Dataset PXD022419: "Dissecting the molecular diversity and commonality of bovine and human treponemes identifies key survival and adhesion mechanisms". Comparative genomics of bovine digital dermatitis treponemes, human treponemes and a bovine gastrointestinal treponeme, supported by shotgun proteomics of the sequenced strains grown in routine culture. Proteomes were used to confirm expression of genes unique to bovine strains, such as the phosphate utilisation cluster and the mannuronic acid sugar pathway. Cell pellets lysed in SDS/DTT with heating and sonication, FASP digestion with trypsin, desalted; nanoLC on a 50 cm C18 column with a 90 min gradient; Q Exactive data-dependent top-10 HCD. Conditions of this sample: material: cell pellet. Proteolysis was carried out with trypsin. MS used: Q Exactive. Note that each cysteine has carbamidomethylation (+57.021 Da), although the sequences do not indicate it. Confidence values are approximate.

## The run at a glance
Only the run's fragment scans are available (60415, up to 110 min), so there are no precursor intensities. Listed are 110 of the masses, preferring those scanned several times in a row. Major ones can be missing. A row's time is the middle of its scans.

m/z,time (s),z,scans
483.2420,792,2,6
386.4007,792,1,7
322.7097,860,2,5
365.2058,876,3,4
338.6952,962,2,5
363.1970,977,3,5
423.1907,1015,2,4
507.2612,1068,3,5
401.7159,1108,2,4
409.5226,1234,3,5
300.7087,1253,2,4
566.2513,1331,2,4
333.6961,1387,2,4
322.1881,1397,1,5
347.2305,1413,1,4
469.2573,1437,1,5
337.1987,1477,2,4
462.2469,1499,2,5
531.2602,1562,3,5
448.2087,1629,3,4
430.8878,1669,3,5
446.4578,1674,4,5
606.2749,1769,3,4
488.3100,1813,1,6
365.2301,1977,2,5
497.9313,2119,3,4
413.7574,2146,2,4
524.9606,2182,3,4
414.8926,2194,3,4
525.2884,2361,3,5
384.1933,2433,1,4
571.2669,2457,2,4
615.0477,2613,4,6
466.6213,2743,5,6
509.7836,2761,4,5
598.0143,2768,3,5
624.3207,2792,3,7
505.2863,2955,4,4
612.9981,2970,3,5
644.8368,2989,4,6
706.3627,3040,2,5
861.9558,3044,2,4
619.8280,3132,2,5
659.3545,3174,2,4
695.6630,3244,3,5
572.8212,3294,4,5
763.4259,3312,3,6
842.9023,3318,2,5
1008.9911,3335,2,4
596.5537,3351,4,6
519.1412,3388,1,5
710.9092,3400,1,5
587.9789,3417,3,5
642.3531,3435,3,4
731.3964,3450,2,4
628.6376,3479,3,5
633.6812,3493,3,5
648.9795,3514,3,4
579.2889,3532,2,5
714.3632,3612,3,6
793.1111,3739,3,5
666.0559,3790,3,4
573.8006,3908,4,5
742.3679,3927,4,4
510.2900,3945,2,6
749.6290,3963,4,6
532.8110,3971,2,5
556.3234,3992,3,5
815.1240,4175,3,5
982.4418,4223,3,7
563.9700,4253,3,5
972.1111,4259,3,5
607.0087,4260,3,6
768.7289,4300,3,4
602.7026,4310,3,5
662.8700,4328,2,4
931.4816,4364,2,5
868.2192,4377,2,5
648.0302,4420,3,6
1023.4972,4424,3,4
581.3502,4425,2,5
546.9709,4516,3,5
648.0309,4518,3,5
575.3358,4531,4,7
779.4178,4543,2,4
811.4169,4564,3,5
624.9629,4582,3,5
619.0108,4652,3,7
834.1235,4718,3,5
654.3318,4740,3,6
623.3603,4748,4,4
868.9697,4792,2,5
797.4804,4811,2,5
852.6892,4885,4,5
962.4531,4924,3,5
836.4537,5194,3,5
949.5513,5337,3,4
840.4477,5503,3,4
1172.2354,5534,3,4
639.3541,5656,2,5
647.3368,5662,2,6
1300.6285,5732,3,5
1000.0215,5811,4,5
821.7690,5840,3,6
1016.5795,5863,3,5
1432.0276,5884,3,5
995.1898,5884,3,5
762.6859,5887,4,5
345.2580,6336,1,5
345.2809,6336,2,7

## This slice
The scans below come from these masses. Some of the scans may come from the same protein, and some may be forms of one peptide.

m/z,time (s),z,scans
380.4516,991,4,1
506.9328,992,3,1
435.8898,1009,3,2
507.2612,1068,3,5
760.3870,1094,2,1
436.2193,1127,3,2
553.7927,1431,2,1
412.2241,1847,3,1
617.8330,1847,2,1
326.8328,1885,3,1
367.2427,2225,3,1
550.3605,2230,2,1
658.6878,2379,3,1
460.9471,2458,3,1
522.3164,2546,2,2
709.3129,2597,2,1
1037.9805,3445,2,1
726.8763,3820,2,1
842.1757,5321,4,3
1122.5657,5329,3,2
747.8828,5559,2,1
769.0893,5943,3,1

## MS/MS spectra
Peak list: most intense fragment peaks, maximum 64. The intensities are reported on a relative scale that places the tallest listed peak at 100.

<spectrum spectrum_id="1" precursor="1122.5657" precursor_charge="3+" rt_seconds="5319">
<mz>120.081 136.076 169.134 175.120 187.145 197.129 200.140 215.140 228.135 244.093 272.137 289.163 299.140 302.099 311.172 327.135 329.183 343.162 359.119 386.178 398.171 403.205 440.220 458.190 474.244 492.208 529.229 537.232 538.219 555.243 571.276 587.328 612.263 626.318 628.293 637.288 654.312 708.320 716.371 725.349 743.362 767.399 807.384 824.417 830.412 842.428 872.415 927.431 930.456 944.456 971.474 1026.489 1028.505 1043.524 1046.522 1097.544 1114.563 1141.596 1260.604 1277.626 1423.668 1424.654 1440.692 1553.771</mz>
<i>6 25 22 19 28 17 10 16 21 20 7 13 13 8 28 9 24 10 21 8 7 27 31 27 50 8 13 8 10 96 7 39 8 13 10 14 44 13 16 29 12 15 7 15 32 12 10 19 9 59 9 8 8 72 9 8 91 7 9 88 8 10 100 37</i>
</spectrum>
Annotated peaks:
* 175.12 = y1
* 289.16 = y2
* 403.21 = y3
* 474.24 = y4
* 587.33 = y5
* 716.37 = y6
* 830.41 = y7
* 944.46 = y8
* 1043.52 = y9
* 1114.56 = y10
* 1277.63 = y11
* 1440.69 = y12
* 1553.77 = y13
* 215.14 = b2
* 329.18 = b3
* 743.36 = b7
* 842.43 = b8
* 1046.52 = b10
* 272.14 = y2-NH3
* 386.18 = y3-NH3
* 927.43 = y8-NH3
* 1097.54 = y10-NH3
* 1260.60 = y11-NH3
* 1423.67 = y12-NH3
* 197.13 = b2-H2O
* 311.17 = b3-H2O
* 654.31 = b6-H2O
* 725.35 = b7-H2O
* 824.42 = b8-H2O
* 1028.51 = b10-H2O
* 1141.60 = b11-H2O
* 187.15 = a2
* 200.14 = int. IN-CO
* 228.14 = int. IN
* 244.09 = int. NE
* 299.14 = int. YY-CO
* 302.10 = int. DDA
* 327.14 = int. YY
* 343.16 = int. NLD
* 359.12 = int. NED
* 398.17 = int. YYA
* 440.22 = int. IYY
* 458.19 = int. NLDD
* 555.24 = int. PVNED
* 120.08 = immonium F
* 136.08 = immonium Y
Top candidate: TINLDDAVFGLPVNEDVIYYAVNNELANNR, probability 99%
Protein: Large ribosomal subunit protein uL4 (rplD, A0A0B7H216, Treponema phagedenis)

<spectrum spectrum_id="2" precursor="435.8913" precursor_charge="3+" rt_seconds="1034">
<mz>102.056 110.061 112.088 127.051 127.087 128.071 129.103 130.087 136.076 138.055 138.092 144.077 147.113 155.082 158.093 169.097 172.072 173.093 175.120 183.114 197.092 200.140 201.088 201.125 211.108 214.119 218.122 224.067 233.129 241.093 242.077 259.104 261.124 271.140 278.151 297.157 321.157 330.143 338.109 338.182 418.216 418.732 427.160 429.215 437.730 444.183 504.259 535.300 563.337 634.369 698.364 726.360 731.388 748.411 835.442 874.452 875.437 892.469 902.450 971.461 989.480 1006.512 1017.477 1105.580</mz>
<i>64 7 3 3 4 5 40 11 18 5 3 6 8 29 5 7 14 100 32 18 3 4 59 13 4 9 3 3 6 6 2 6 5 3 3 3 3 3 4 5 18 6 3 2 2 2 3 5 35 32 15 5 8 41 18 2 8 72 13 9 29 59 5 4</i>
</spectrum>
Annotated peaks:
* 175.12 = y1
* 338.18 = y2
* 218.12 = y3 2+
* 563.34 = y4
* 634.37 = y5
* 748.41 = y6
* 835.44 = y7
* 892.47 = y8
* 1006.51 = y9
* 1105.58 = y10
* 201.09 = b2
* 158.09 = y1-NH3
* 321.16 = y2-NH3
* 418.22 = y3-NH3
* 731.39 = y6-NH3
* 874.45 = y8-H2O
* 875.44 = y8-NH3
* 437.73 = y8-H2O 2+
* 989.48 = y9-NH3
* 173.09 = a2
* 144.08 = int. NG-CO
* 172.07 = int. NG
* 200.14 = int. AK
* 214.12 = int. VN
* 233.13 = int. PY-CO
* 241.09 = int. NGS-H2O
* 259.10 = int. NGS
* 261.12 = int. PY
* 271.14 = int. VNG
* 330.14 = int. GSNA
* 102.06 = immonium E
* 112.09 = immonium R-NH3
* 136.08 = immonium Y
Top candidate: AEVNGSNAKPYR, probability 99%
Protein: Large ribosomal subunit protein uL4 (rplD, A0A0B7H216, Treponema phagedenis)

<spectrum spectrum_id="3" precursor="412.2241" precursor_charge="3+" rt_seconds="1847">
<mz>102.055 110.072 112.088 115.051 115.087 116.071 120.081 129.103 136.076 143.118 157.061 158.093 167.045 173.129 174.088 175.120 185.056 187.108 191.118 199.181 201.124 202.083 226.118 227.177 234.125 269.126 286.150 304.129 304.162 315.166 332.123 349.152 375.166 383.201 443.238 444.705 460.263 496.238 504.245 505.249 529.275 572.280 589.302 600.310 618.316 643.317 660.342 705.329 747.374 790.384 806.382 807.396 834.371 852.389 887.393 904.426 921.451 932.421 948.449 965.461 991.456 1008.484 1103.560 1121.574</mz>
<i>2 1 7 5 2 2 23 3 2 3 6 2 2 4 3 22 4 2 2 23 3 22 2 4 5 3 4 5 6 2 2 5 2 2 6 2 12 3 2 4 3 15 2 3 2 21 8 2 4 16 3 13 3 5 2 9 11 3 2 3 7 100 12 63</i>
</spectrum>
Annotated peaks:
* 175.12 = y1
* 304.16 = y2
* 460.26 = y3
* 589.30 = y4
* 660.34 = y5
* 807.40 = y6
* 921.45 = y7
* 1008.48 = y8
* 1121.57 = y9
* 227.18 = b2
* 158.09 = y1-NH3
* 286.15 = y2-H2O
* 443.24 = y3-NH3
* 572.28 = y4-NH3
* 643.32 = y5-NH3
* 790.38 = y6-NH3
* 904.43 = y7-NH3
* 991.46 = y8-NH3
* 496.24 = y8-NH3 2+
* 1103.56 = y9-H2O
* 199.18 = a2
* 173.13 = int. LS-CO
* 174.09 = int. SN-CO
* 201.12 = int. LS
* 202.08 = int. SN
* 315.17 = int. LSN
* 349.15 = int. SNF
* 102.06 = immonium E
* 112.09 = immonium R-NH3
* 120.08 = immonium F
Top candidate: ILSNFAERER, probability 99%
Protein: Large ribosomal subunit protein uL4 (rplD, A0A0B7H216, Treponema phagedenis)

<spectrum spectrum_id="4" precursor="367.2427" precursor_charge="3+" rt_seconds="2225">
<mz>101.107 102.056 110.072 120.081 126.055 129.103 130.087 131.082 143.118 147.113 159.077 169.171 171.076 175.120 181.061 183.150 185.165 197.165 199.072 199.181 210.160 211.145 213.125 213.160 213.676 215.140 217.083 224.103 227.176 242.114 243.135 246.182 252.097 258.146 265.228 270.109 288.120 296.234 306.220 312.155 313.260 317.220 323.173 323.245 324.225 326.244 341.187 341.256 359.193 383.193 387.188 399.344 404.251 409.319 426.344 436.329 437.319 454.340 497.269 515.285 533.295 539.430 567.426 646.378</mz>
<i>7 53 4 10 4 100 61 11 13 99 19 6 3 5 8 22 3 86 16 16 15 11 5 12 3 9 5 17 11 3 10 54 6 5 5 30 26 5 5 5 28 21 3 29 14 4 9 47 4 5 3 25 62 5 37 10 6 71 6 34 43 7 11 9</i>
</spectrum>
Annotated peaks:
* 147.11 = y1
* 246.18 = y2
* 317.22 = y3
* 404.25 = y4
* 533.30 = y5
* 646.38 = y6
* 341.26 = b3
* 454.34 = b4
* 567.43 = b5
* 129.10 = y1-H2O
* 130.09 = y1-NH3
* 515.29 = y5-H2O
* 258.15 = y5-H2O 2+
* 210.16 = b2-H2O
* 211.15 = b2-NH3
* 323.25 = b3-H2O
* 436.33 = b4-H2O
* 101.11 = a1
* 313.26 = a3
* 426.34 = a4
* 539.43 = a5
* 131.08 = int. SA-CO
* 159.08 = int. SA
* 185.17 = int. VL-CO
* 199.07 = int. ES-H2O
* 199.18 = int. LI-CO
* 213.16 = int. VL
* 215.14 = int. LE-CO
* 217.08 = int. ES
* 227.18 = int. LI
* 243.14 = int. LE
* 270.11 = int. ESA-H2O
* 288.12 = int. ESA
* 326.24 = int. VLI
* 387.19 = int. ESAV
* 102.06 = immonium E
Top candidate: KVLILESAVK, probability 95%
Protein: Large ribosomal subunit protein uL4 (rplD, A0A0B7H216, Treponema phagedenis)

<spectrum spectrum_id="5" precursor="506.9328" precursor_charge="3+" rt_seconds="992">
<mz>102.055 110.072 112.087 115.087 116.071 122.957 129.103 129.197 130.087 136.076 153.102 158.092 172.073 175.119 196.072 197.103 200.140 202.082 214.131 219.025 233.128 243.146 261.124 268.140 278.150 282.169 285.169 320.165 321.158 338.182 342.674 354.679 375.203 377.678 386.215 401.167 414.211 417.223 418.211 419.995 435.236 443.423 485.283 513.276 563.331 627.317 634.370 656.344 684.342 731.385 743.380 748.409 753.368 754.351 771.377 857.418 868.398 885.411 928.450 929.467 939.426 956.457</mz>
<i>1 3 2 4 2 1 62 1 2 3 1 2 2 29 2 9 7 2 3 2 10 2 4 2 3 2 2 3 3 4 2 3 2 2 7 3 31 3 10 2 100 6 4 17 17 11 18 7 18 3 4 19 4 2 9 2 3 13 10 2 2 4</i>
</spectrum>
Relative to scan 2, this peptide measures about 213.12 Da heavier. The peaks in common include scan 2's y1, y2, y4, y5 and y6. Moved by the same mass: scan 2's b2 to 414.21 (b4 here).
Annotated peaks:
* 175.12 = y1
* 338.18 = y2
* 435.24 = y3
* 563.33 = y4
* 282.17 = y4 2+
* 634.37 = y5
* 748.41 = y6
* 731.39 = y13 2+
* 214.13 = b2
* 285.17 = b3
* 414.21 = b4
* 513.28 = b5
* 627.32 = b6
* 684.34 = b7
* 342.67 = b7 2+
* 771.38 = b8
* 885.41 = b9
* 956.46 = b10
* 158.09 = y1-NH3
* 321.16 = y2-NH3
* 417.22 = y3-H2O
* 418.21 = y3-NH3
* 197.10 = b2-NH3
* 268.14 = b3-NH3
* 753.37 = b8-H2O
* 754.35 = b8-NH3
* 377.68 = b8-NH3 2+
* 868.40 = b9-NH3
* 939.43 = b10-NH3
* 386.22 = a4
* 485.28 = a5
* 656.34 = a7
* 743.38 = a8
* 172.07 = int. NG
* 200.14 = int. AK
* 202.08 = int. SN
* 233.13 = int. PY-CO
* 261.12 = int. PY
* 102.06 = immonium E
* 112.09 = immonium R-NH3
* 136.08 = immonium Y
Top candidate: GRAEVNGSNAKPYR, probability 99%
Protein: Large ribosomal subunit protein uL4 (rplD, A0A0B7H216, Treponema phagedenis)

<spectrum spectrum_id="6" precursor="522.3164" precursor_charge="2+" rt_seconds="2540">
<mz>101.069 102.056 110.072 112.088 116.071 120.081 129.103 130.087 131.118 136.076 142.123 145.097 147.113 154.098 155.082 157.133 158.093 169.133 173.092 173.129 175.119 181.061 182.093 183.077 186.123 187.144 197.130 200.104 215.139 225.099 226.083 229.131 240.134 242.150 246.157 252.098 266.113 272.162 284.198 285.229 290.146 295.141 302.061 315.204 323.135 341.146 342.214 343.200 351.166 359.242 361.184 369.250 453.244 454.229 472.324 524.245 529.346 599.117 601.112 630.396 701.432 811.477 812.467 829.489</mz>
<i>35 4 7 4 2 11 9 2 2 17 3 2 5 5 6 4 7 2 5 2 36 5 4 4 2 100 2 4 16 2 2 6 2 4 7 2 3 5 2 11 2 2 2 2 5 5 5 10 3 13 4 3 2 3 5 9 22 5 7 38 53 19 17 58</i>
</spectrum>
Annotated peaks:
* 175.12 = y1
* 246.16 = y2
* 359.24 = y3
* 472.32 = y4
* 529.35 = y5
* 630.40 = y6
* 701.43 = y7
* 829.49 = y8
* 215.14 = b2
* 343.20 = b3
* 158.09 = y1-NH3
* 229.13 = y2-NH3
* 342.21 = y3-NH3
* 811.48 = y8-H2O
* 812.47 = y8-NH3
* 197.13 = b2-H2O
* 187.14 = a2
* 315.20 = a3
* 145.10 = int. AT-CO
* 155.08 = int. AT-H2O
* 173.09 = int. AT
* 200.10 = int. QA
* 242.15 = int. LQ
* 272.16 = int. TGL
* 284.20 = int. GLL
* 112.09 = immonium R-NH3
Top candidate: TLQATGLLAR, probability 99%
Protein: Peptide deformylase (def, A0A0B7H2C4, Treponema phagedenis)

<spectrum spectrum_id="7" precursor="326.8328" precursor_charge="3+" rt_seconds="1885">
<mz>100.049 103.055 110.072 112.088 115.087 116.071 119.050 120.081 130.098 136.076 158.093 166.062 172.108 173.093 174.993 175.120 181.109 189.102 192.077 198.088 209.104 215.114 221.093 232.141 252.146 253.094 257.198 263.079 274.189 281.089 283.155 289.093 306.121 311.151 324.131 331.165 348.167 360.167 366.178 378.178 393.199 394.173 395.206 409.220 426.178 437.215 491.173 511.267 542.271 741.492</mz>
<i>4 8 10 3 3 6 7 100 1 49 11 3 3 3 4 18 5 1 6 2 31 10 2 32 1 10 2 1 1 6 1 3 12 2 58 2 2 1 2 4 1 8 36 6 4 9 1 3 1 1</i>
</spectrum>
Annotated peaks:
* 175.12 = y1
* 232.14 = y2
* 395.21 = y3
* 542.27 = y4
* 209.10 = b2
* 324.13 = b3
* 437.22 = b4
* 158.09 = y1-NH3
* 215.11 = y2-NH3
* 378.18 = y3-NH3
* 306.12 = b3-H2O
* 181.11 = a2
* 409.22 = a4
* 221.09 = int. YG
* 253.09 = int. HD
* 366.18 = int. HDL
* 110.07 = immonium H
* 112.09 = immonium R-NH3
* 120.08 = immonium F
* 136.08 = immonium Y
Top candidate: AHDLFYGR, probability 99%
Protein: Large ribosomal subunit protein uL4 (rplD, A0A0B7H216, Treponema phagedenis)

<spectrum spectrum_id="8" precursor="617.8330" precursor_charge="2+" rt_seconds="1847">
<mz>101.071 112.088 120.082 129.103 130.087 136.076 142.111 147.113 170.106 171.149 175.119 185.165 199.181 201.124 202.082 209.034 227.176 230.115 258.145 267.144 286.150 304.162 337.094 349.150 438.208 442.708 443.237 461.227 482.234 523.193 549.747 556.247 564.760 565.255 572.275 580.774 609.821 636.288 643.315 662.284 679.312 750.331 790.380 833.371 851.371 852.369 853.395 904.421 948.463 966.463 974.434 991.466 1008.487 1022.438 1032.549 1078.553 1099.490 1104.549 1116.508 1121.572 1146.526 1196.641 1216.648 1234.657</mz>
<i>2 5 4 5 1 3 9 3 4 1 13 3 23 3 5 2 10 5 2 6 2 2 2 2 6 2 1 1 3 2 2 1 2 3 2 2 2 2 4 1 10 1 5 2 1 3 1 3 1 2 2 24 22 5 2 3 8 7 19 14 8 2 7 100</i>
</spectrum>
The same neutral mass as scan 3, at another charge and at about the same time. Recurring here: scan 3's b2, y1, y2, y8 and y9.
Annotated peaks:
* 175.12 = y1
* 304.16 = y2
* 461.23 = y7 2+
* 1008.49 = y8
* 1121.57 = y9
* 227.18 = b2
* 286.15 = y2-H2O
* 443.24 = y3-NH3
* 572.28 = y4-NH3
* 643.32 = y5-NH3
* 790.38 = y6-NH3
* 904.42 = y7-NH3
* 991.47 = y8-NH3
* 1104.55 = y9-NH3
* 199.18 = a2
* 1234.66 = parent
* 349.15 = int. SNF
* 112.09 = immonium R-NH3
* 120.08 = immonium F
Top candidate: ILSNFAERER, probability 99%
Protein: Large ribosomal subunit protein uL4 (rplD, A0A0B7H216, Treponema phagedenis)

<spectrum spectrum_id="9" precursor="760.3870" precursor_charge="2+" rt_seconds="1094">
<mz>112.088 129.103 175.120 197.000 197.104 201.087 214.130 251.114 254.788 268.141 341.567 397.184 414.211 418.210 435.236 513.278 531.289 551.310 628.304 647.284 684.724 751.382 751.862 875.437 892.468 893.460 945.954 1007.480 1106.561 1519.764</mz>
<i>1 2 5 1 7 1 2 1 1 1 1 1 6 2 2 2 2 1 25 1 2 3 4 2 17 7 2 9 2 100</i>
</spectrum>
Relative to scan 5, this peptide measures about 0.98 Da heavier. Shared peaks include that scan's b2, b4, b5, y1 and y3. Moved by the same mass: that scan's b6 to 628.30.
Annotated peaks:
* 175.12 = y1
* 435.24 = y3
* 892.47 = y8
* 1106.56 = y10
* 214.13 = b2
* 414.21 = b4
* 513.28 = b5
* 628.30 = b6
* 418.21 = y3-NH3
* 875.44 = y8-NH3
* 197.10 = b2-NH3
* 268.14 = b3-NH3
* 397.18 = b4-NH3
* 751.38 = parent-H2O 2+
* 1519.76 = parent
* 201.09 = int. AE
* 112.09 = immonium R-NH3
Top candidate: GRAEVN[Deamidated]GSNAKPYR, probability 90%
Protein: Large ribosomal subunit protein uL4 (rplD, A0A0B7H216, Treponema phagedenis)

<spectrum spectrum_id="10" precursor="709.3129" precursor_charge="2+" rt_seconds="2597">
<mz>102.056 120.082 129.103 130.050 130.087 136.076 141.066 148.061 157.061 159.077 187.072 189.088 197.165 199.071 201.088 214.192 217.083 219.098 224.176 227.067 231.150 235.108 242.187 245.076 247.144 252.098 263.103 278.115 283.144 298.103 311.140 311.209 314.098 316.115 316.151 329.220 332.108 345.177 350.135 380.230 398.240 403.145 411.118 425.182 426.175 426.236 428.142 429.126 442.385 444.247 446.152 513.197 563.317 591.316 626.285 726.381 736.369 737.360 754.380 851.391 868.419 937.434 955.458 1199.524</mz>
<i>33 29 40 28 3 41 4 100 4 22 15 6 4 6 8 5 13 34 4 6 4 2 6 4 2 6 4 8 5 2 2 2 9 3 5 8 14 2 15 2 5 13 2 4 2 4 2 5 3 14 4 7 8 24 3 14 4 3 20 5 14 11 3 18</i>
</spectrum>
Annotated peaks:
* 148.06 = y1
* 219.10 = y2
* 242.19 = b2
* 329.22 = b3
* 444.25 = b4
* 591.32 = b5
* 754.38 = b6
* 868.42 = b7
* 955.46 = b8
* 1199.52 = b10
* 130.05 = y1-H2O
* 201.09 = y2-H2O
* 316.12 = y3-H2O
* 224.18 = b2-H2O
* 311.21 = b3-H2O
* 426.24 = b4-H2O
* 736.37 = b6-H2O
* 851.39 = b7-NH3
* 214.19 = a2
* 563.32 = a5
* 726.38 = a6
* 159.08 = int. DA-CO
* 187.07 = int. DA
* 189.09 = int. SE-CO
* 199.07 = int. SE-H2O
* 217.08 = int. SE
* 227.07 = int. ED-H2O
* 235.11 = int. DF-CO
* 245.08 = int. ED
* 263.10 = int. DF
* 278.12 = int. YN
* 283.14 = int. FY-CO
* 311.14 = int. FY
* 314.10 = int. SED-H2O
* 316.15 = int. LSD
* 332.11 = int. SED
* 350.14 = int. SDF
* 403.15 = int. SEDA
* 425.18 = int. FYN
* 446.15 = int. NSED
* 513.20 = int. SDFY
* 102.06 = immonium E
* 120.08 = immonium F
* 136.08 = immonium Y
Top candidate: KLSDFYNSEDAE, probability 99%
Protein: Large ribosomal subunit protein uL4 (rplD, A0A0B7H216, Treponema phagedenis)

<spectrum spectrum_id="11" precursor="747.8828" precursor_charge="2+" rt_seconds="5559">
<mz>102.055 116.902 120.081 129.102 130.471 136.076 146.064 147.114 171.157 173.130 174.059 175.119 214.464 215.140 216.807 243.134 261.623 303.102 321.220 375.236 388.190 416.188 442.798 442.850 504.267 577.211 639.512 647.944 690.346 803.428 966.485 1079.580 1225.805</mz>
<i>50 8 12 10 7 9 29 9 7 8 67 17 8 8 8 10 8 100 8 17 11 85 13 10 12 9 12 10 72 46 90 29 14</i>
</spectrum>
Annotated peaks:
* 175.12 = y1
* 375.24 = y3
* 690.35 = y6
* 803.43 = y7
* 966.49 = y8
* 1079.58 = y9
* 174.06 = b1
* 303.10 = b2
* 416.19 = b3
* 146.06 = a1
* 388.19 = a3
* 215.14 = int. EI-CO
* 243.13 = int. EI
* 102.06 = immonium E
* 136.08 = immonium Y
Top candidate: [Acetyl]-MEILYLGEESLR, probability 99%
Protein: Peptide deformylase (def, A0A0B7H2C4, Treponema phagedenis)

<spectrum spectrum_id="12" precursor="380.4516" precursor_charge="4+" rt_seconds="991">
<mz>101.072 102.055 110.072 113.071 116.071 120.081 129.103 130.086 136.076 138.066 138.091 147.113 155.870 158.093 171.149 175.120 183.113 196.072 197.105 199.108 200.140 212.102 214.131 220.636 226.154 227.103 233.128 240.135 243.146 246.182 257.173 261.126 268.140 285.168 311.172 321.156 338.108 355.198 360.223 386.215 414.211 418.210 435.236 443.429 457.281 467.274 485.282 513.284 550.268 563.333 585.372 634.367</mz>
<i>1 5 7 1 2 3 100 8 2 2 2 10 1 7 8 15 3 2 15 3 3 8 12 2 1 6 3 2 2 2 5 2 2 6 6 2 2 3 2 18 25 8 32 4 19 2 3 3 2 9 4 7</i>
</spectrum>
The same neutral mass as scan 5, at another charge and at about the same time. Shared peaks include that scan's b2, b3, b4, b5, y1, y3, y4 and y5.
Annotated peaks:
* 175.12 = y1
* 435.24 = y3
* 563.33 = y4
* 634.37 = y5
* 214.13 = b2
* 285.17 = b3
* 414.21 = b4
* 513.28 = b5
* 158.09 = y1-NH3
* 321.16 = y2-NH3
* 418.21 = y3-NH3
* 197.11 = b2-NH3
* 268.14 = b3-NH3
* 257.17 = a3
* 386.22 = a4
* 485.28 = a5
* 102.06 = immonium E
* 136.08 = immonium Y
Top candidate: GRAEVNGSNAKPYR, probability 99%
Protein: Large ribosomal subunit protein uL4 (rplD, A0A0B7H216, Treponema phagedenis)

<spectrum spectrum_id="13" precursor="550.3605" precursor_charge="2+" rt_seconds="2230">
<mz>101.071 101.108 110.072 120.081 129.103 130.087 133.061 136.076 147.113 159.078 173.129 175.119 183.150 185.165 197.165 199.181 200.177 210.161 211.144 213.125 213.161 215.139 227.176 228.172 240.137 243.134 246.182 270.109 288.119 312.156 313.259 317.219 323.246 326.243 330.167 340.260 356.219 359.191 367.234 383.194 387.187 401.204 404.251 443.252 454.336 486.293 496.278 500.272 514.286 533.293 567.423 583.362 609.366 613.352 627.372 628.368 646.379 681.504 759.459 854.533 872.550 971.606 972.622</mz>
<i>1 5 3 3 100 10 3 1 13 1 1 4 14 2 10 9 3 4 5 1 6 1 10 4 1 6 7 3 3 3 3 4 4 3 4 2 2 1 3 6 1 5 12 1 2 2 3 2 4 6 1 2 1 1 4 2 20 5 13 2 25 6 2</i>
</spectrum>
The same neutral mass as scan 4, in a different charge state and at about the same time. Shared peaks include that scan's b4, b5, y1, y2, y3, y4, y5 and y6.
Annotated peaks:
* 147.11 = y1
* 246.18 = y2
* 317.22 = y3
* 404.25 = y4
* 533.29 = y5
* 646.38 = y6
* 759.46 = y7
* 872.55 = y8
* 971.61 = y9
* 228.17 = b2
* 454.34 = b4
* 567.42 = b5
* 854.53 = b8
* 129.10 = y1-H2O
* 130.09 = y1-NH3
* 628.37 = y6-H2O
* 210.16 = b2-H2O
* 211.14 = b2-NH3
* 323.25 = b3-H2O
* 101.11 = a1
* 200.18 = a2
* 313.26 = a3
* 270.11 = int. ESA-H2O
* 288.12 = int. ESA
* 312.16 = int. LES-H2O
* 326.24 = int. VLI
* 330.17 = int. LES
* 340.26 = int. LIL
* 356.22 = int. ILE
* 387.19 = int. ESAV
* 401.20 = int. LESA
* 443.25 = int. ILES
Top candidate: KVLILESAVK, probability 95%
Protein: Large ribosomal subunit protein uL4 (rplD, A0A0B7H216, Treponema phagedenis)

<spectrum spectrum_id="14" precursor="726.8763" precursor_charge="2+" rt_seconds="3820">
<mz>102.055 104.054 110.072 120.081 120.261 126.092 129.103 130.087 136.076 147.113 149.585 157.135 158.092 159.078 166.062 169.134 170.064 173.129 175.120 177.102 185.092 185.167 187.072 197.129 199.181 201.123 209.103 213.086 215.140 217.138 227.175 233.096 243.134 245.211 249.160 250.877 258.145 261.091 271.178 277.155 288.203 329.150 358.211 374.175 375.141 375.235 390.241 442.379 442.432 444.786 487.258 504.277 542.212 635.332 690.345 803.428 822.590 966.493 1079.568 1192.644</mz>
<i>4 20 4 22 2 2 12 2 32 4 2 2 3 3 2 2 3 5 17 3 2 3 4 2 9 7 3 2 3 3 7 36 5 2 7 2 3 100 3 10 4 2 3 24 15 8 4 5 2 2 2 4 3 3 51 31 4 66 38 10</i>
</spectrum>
Against scan 11, the neutral mass is about 42.01 Da lighter. Recurring here: scan 11's y1, y3, y6, y7, y8 and y9. Moved by the same mass: that scan's b2 to 261.09, b3 to 374.18.
Annotated peaks:
* 175.12 = y1
* 288.20 = y2
* 375.24 = y3
* 504.28 = y4
* 690.35 = y6
* 803.43 = y7
* 966.49 = y8
* 1079.57 = y9
* 1192.64 = y10
* 261.09 = b2
* 374.18 = b3
* 487.26 = b4
* 158.09 = y1-NH3
* 271.18 = y2-NH3
* 358.21 = y3-NH3
* 233.10 = a2
* 159.08 = int. GE-CO
* 173.13 = int. SL-CO
* 187.07 = int. GE
* 199.18 = int. IL-CO
* 201.12 = int. SL
* 215.14 = int. EI-CO
* 227.18 = int. IL
* 243.13 = int. EI
* 249.16 = int. LY-CO
* 277.16 = int. LY
* 390.24 = int. ILY
* 102.06 = immonium E
* 104.05 = immonium M
* 136.08 = immonium Y
Top candidate: MEILYLGEESLR, probability 99%
Protein: Peptide deformylase (def, A0A0B7H2C4, Treponema phagedenis)

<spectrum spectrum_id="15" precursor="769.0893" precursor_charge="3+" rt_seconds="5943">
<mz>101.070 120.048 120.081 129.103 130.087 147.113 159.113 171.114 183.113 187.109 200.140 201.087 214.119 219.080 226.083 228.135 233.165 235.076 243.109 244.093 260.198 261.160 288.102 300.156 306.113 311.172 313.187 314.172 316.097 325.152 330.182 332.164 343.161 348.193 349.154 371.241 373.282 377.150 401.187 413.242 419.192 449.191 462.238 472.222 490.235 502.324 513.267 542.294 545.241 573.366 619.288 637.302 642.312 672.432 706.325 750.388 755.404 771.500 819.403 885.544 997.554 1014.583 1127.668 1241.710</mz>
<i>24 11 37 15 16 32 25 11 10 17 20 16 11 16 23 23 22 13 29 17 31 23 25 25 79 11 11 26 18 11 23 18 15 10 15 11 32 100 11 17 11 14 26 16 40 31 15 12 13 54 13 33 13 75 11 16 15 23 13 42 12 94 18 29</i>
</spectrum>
Annotated peaks:
* 147.11 = y1
* 260.20 = y2
* 373.28 = y3
* 502.32 = y4
* 573.37 = y5
* 672.43 = y6
* 771.50 = y7
* 885.54 = y8
* 1014.58 = y9
* 1127.67 = y10
* 1241.71 = y11
* 377.15 = b4
* 490.24 = b5
* 637.30 = b6
* 750.39 = b7
* 129.10 = y1-H2O
* 130.09 = y1-NH3
* 997.55 = y9-NH3
* 472.22 = b5-H2O
* 619.29 = b6-H2O
* 819.40 = b8-H2O
* 349.15 = a4
* 462.24 = a5
* 159.11 = int. SV-CO
* 171.11 = int. VA
* 187.11 = int. SV
* 200.14 = int. VQ-CO
* 201.09 = int. AE
* 214.12 = int. NV
* 219.08 = int. SM
* 226.08 = int. EN-H2O
* 228.14 = int. VQ
* 233.17 = int. IF-CO
* 243.11 = int. QN
* 244.09 = int. EN
* 261.16 = int. IF
* 288.10 = int. SMS-H2O
* 300.16 = int. VAE
* 306.11 = int. SMS
* 313.19 = int. NVV
* 314.17 = int. AEL
* 325.15 = int. ENV-H2O
* 330.18 = int. SIF-H2O
* 332.16 = int. MSI
* 343.16 = int. ENV
* 348.19 = int. SIF
* 413.24 = int. VAEL
* 101.07 = immonium Q
* 120.08 = immonium F
Top candidate: ASMSIFLSVQNIENVVAELLK, probability 99%
Protein: Precorrin-4 C(11)-methyltransferase (cobM, S5ZYI0, Treponema pedis)

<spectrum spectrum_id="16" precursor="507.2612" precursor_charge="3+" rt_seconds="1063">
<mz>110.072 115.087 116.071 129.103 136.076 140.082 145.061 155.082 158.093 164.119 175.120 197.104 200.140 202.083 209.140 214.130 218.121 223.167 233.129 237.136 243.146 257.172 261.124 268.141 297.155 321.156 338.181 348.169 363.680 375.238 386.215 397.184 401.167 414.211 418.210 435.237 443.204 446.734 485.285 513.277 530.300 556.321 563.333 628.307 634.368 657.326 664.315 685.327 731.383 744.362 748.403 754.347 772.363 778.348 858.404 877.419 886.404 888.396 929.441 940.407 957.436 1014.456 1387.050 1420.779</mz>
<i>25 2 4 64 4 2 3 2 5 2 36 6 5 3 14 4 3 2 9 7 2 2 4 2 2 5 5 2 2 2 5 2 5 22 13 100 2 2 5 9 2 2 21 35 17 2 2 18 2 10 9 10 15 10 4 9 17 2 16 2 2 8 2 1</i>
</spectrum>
Same neutral mass as scan 9, at another charge. Recurring here: that scan's b2, b4, b5, b6, y1 and y3.
Annotated peaks:
* 175.12 = y1
* 338.18 = y2
* 435.24 = y3
* 218.12 = y3 2+
* 563.33 = y4
* 634.37 = y5
* 748.40 = y6
* 446.73 = y8 2+
* 214.13 = b2
* 414.21 = b4
* 513.28 = b5
* 628.31 = b6
* 685.33 = b7
* 772.36 = b8
* 886.40 = b9
* 957.44 = b10
* 158.09 = y1-NH3
* 321.16 = y2-NH3
* 418.21 = y3-NH3
* 731.38 = y6-NH3
* 197.10 = b2-NH3
* 268.14 = b3-NH3
* 397.18 = b4-NH3
* 754.35 = b8-H2O
* 940.41 = b10-NH3
* 664.32 = b13-H2O 2+
* 257.17 = a3
* 386.22 = a4
* 485.29 = a5
* 744.36 = a8
* 858.40 = a9
* 929.44 = a10
* 145.06 = int. GS
* 200.14 = int. AK
* 202.08 = int. SN
* 233.13 = int. PY-CO
* 261.12 = int. PY
* 401.17 = int. EVN[Deamidated]G
* 136.08 = immonium Y
Top candidate: GRAEVN[Deamidated]GSNAKPYR, probability 99%
Protein: Large ribosomal subunit protein uL4 (rplD, A0A0B7H216, Treponema phagedenis)

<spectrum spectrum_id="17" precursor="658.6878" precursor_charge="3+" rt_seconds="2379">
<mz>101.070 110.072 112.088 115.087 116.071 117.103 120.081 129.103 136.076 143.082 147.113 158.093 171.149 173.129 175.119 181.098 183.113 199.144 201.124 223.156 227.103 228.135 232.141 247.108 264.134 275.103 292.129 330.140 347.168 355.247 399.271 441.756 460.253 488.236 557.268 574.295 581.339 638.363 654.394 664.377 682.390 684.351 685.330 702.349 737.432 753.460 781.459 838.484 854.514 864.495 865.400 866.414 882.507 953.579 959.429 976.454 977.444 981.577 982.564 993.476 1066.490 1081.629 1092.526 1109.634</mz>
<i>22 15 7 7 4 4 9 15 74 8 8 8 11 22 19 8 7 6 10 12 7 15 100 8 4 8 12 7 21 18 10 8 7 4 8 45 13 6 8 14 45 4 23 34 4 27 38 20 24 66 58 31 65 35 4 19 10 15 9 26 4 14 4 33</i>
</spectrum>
Annotated peaks:
* 175.12 = y1
* 232.14 = y2
* 347.17 = y3
* 460.25 = y4
* 574.30 = y5
* 702.35 = y6
* 993.48 = y8
* 199.14 = b2
* 355.25 = b3
* 581.34 = b5
* 682.39 = b6
* 781.46 = b7
* 882.51 = b8
* 441.76 = b8 2+
* 981.58 = b9
* 1109.63 = b10
* 158.09 = y1-NH3
* 330.14 = y3-NH3
* 557.27 = y5-NH3
* 685.33 = y6-NH3
* 976.45 = y8-NH3
* 488.24 = y8-H2O 2+
* 664.38 = b6-H2O
* 864.50 = b8-H2O
* 171.15 = a2
* 654.39 = a6
* 753.46 = a7
* 854.51 = a8
* 953.58 = a9
* 173.13 = int. TV-CO
* 183.11 = int. TV-H2O
* 201.12 = int. TV
* 227.10 = int. PE
* 228.14 = int. VQ
* 264.13 = int. QY-CO
* 292.13 = int. QY
* 101.07 = immonium Q
* 112.09 = immonium R-NH3
* 136.08 = immonium Y
Top candidate: VVRPETVTVQYQNIDGR, probability 99%
Protein: Peptide deformylase (def, A0A0B7H2C4, Treponema phagedenis)

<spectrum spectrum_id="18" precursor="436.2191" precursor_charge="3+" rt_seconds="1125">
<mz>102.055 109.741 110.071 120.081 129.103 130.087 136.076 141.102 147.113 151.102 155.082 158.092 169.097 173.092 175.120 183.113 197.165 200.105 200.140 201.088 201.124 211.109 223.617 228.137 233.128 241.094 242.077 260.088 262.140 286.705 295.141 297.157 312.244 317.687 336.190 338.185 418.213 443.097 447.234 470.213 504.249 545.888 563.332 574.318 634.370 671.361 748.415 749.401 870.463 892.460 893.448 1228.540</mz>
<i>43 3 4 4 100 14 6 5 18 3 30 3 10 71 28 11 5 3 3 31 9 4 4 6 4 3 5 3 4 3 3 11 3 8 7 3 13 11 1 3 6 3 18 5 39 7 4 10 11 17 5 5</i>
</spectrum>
Relative to scan 2, the neutral mass is about 0.98 Da heavier. Shared peaks include that scan's b2, y1, y2, y4 and y5. Moved by the same mass: that scan's y6 to 749.40, y8 to 893.45.
Annotated peaks:
* 175.12 = y1
* 338.19 = y2
* 563.33 = y4
* 634.37 = y5
* 317.69 = y5 2+
* 749.40 = y6
* 893.45 = y8
* 447.23 = y8 2+
* 504.25 = y9 2+
* 201.09 = b2
* 158.09 = y1-NH3
* 418.21 = y3-NH3
* 173.09 = a2
* 242.08 = int. GSN[Deamidated]-H2O
* 260.09 = int. GSN[Deamidated]
* 102.06 = immonium E
* 136.08 = immonium Y
Top candidate: AEVNGSN[Deamidated]AKPYR, probability 60%; alternatively AEVN[Deamidated]GSNAKPYR, probability 35%
Protein: Large ribosomal subunit protein uL4 (rplD, A0A0B7H216, Treponema phagedenis)

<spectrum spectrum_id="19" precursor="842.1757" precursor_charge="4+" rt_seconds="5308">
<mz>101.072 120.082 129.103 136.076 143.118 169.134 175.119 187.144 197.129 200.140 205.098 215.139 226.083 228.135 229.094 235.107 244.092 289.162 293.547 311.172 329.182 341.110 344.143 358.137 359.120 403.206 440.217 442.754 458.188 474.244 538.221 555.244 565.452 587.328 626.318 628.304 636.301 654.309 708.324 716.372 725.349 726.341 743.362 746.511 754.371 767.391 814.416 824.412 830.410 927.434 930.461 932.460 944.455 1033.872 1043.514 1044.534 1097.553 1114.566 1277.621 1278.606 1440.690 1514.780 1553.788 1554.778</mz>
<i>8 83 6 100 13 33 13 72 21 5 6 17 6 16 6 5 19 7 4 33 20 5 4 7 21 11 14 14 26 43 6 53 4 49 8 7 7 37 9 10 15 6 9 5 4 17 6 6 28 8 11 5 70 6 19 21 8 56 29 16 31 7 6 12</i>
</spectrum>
Same neutral mass as scan 1, in a different charge state and at about the same time. The peaks in common include that scan's y6, y7, y8, y9, y10, y11, y12 and y13.
Annotated peaks:
* 175.12 = y1
* 289.16 = y2
* 403.21 = y3
* 474.24 = y4
* 587.33 = y5
* 716.37 = y6
* 830.41 = y7
* 944.46 = y8
* 1043.51 = y9
* 1114.57 = y10
* 1277.62 = y11
* 1440.69 = y12
* 1553.79 = y13
* 215.14 = b2
* 329.18 = b3
* 743.36 = b7
* 927.43 = y8-NH3
* 197.13 = b2-H2O
* 311.17 = b3-H2O
* 654.31 = b6-H2O
* 725.35 = b7-H2O
* 726.34 = b7-NH3
* 824.41 = b8-H2O
* 187.14 = a2
* 200.14 = int. IN-CO
* 205.10 = int. FG
* 226.08 = int. NE-H2O
* 228.14 = int. IN
* 229.09 = int. NN
* 235.11 = int. YA
* 244.09 = int. NE
* 341.11 = int. NED-H2O
* 344.14 = int. LDD
* 358.14 = int. NNE
* 359.12 = int. NED
* 440.22 = int. IYY
* 458.19 = int. NLDD
* 555.24 = int. PVNED
* 120.08 = immonium F
* 136.08 = immonium Y
Top candidate: TINLDDAVFGLPVNEDVIYYAVNNELANNR, probability 99%
Protein: Large ribosomal subunit protein uL4 (rplD, A0A0B7H216, Treponema phagedenis)

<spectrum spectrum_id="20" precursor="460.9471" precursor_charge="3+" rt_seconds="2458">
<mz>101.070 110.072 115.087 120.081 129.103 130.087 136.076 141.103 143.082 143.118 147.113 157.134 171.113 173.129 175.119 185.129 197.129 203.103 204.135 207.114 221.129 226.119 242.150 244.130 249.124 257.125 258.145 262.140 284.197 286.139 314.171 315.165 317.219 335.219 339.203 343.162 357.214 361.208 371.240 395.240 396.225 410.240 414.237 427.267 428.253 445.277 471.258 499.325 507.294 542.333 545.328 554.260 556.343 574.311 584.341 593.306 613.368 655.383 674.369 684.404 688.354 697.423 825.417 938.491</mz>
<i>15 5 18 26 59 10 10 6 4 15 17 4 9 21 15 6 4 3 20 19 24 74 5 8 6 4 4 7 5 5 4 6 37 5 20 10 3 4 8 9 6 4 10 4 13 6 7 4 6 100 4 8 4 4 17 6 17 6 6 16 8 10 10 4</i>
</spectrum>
Annotated peaks:
* 147.11 = y1
* 204.14 = y2
* 317.22 = y3
* 445.28 = y4
* 542.33 = y5
* 613.37 = y6
* 684.40 = y7
* 357.21 = b3
* 414.24 = b4
* 584.34 = b6
* 697.42 = b7
* 129.10 = y1-H2O
* 130.09 = y1-NH3
* 427.27 = y4-H2O
* 428.25 = y4-NH3
* 339.20 = b3-H2O
* 396.23 = b4-H2O
* 556.34 = a6
* 242.15 = int. GLA
* 284.20 = int. IGL
* 286.14 = int. DGI
* 343.16 = int. DGIG
* 410.24 = int. APQI
* 101.07 = immonium Q
Top candidate: IKDGIGLAAPQIGK, probability 99%
Protein: Peptide deformylase (def, A0A0B7H2C4, Treponema phagedenis)

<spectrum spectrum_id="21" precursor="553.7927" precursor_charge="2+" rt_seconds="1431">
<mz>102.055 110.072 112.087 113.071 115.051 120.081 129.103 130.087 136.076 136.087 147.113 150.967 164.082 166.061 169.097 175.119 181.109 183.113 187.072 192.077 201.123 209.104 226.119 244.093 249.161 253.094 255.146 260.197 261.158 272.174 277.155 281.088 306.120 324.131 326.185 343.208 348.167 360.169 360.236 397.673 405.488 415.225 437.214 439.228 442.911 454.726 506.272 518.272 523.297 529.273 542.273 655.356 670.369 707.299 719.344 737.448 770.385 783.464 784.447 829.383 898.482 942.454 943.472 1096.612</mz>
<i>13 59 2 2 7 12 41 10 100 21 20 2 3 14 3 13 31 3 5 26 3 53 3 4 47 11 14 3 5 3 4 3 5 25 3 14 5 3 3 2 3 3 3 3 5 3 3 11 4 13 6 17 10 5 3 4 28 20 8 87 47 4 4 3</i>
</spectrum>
Relative to scan 7, the neutral mass is about 128.09 Da heavier. The peaks in common include that scan's b2, b3 and b4. Shifted by that mass: that scan's y2 to 360.24 (y3 here), y3 to 523.30 (y4 here), y4 to 670.37 (y5 here).
Annotated peaks:
* 147.11 = y1
* 360.24 = y3
* 523.30 = y4
* 670.37 = y5
* 783.46 = y6
* 898.48 = y7
* 518.27 = y8 2+
* 209.10 = b2
* 324.13 = b3
* 437.21 = b4
* 129.10 = y1-H2O
* 130.09 = y1-NH3
* 343.21 = y3-NH3
* 506.27 = y4-NH3
* 306.12 = b3-H2O
* 942.45 = b8-H2O
* 181.11 = a2
* 253.09 = int. HD
* 110.07 = immonium H
* 112.09 = immonium R-NH3
* 120.08 = immonium F
* 136.08 = immonium Y
Top candidate: AHDLFYGRK, probability 99%
Protein: Large ribosomal subunit protein uL4 (rplD, A0A0B7H216, Treponema phagedenis)

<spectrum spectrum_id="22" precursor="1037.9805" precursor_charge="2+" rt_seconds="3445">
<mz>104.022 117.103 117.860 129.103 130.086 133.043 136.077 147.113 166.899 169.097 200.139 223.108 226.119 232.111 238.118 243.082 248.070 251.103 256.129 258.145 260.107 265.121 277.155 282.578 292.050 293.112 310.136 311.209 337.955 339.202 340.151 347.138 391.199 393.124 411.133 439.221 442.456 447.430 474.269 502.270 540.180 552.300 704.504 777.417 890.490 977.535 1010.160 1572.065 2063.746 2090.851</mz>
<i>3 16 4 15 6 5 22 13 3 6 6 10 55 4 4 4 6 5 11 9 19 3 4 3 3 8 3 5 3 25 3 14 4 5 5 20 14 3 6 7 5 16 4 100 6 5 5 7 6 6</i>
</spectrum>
Annotated peaks:
* 147.11 = y1
* 439.22 = y3
* 552.30 = y4
* 777.42 = y6
* 890.49 = y7
* 977.54 = y8
* 260.11 = b2
* 347.14 = b3
* 129.10 = y1-H2O
* 130.09 = y1-NH3
* 258.15 = y2-H2O
* 232.11 = a2
* 223.11 = int. SY-CO
* 226.12 = int. PQ
* 248.07 = int. CS
* 251.10 = int. SY
* 265.12 = int. YE-CO
* 277.16 = int. IY
* 293.11 = int. YE
* 339.20 = int. IPQ
* 393.12 = int. CSY-H2O
* 411.13 = int. CSY
* 502.27 = int. PQIY
* 540.18 = int. CSYE
* 133.04 = immonium C(cam)
* 136.08 = immonium Y
Top candidate: VCSYEEGCLSIPQIYEK, probability 99%
Protein: Peptide deformylase (def, A0A0B7H2C4, Treponema phagedenis)

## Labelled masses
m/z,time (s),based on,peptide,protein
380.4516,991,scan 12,GRAEVNGSNAKPYR,rplD
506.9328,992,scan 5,GRAEVNGSNAKPYR,rplD
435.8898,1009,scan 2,AEVNGSNAKPYR,rplD
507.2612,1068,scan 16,GRAEVN[Deamidated]GSNAKPYR,rplD
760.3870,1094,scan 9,GRAEVN[Deamidated]GSNAKPYR,rplD
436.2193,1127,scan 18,AEVNGSN[Deamidated]AKPYR (site uncertain),rplD
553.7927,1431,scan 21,AHDLFYGRK,rplD
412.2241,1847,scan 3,ILSNFAERER,rplD
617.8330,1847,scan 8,ILSNFAERER,rplD
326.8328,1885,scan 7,AHDLFYGR,rplD
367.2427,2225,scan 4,KVLILESAVK,rplD
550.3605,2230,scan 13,KVLILESAVK,rplD
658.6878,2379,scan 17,VVRPETVTVQYQNIDGR,def
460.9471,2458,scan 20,IKDGIGLAAPQIGK,def
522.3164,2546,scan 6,TLQATGLLAR,def
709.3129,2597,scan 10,KLSDFYNSEDAE,rplD
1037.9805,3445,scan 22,VCSYEEGCLSIPQIYEK,def
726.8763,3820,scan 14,MEILYLGEESLR,def
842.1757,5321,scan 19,TINLDDAVFGLPVNEDVIYYAVNNELANNR,rplD
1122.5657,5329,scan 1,TINLDDAVFGLPVNEDVIYYAVNNELANNR,rplD
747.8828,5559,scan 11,[Acetyl]-MEILYLGEESLR,def
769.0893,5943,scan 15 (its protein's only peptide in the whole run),ASMSIFLSVQNIENVVAELLK,cobM (rests on one peptide)

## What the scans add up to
- Scans 1, 2, 3, 4, 5, 7, 8, 9, 10, 12, 13, 16, 18, 19 and 21: 8 peptides of Large ribosomal subunit protein uL4 (rplD, A0A0B7H216, Treponema phagedenis). These scans cover residues 15-44, 52-65, 141-150 and 182-211 of its 211 residues.
- Scans 6, 11, 14, 17, 20 and 22: 5 peptides of Peptide deformylase (def, A0A0B7H2C4, Treponema phagedenis). These scans cover residues 1-12, 38-51, 79-112 and 115-124 of its 167 residues.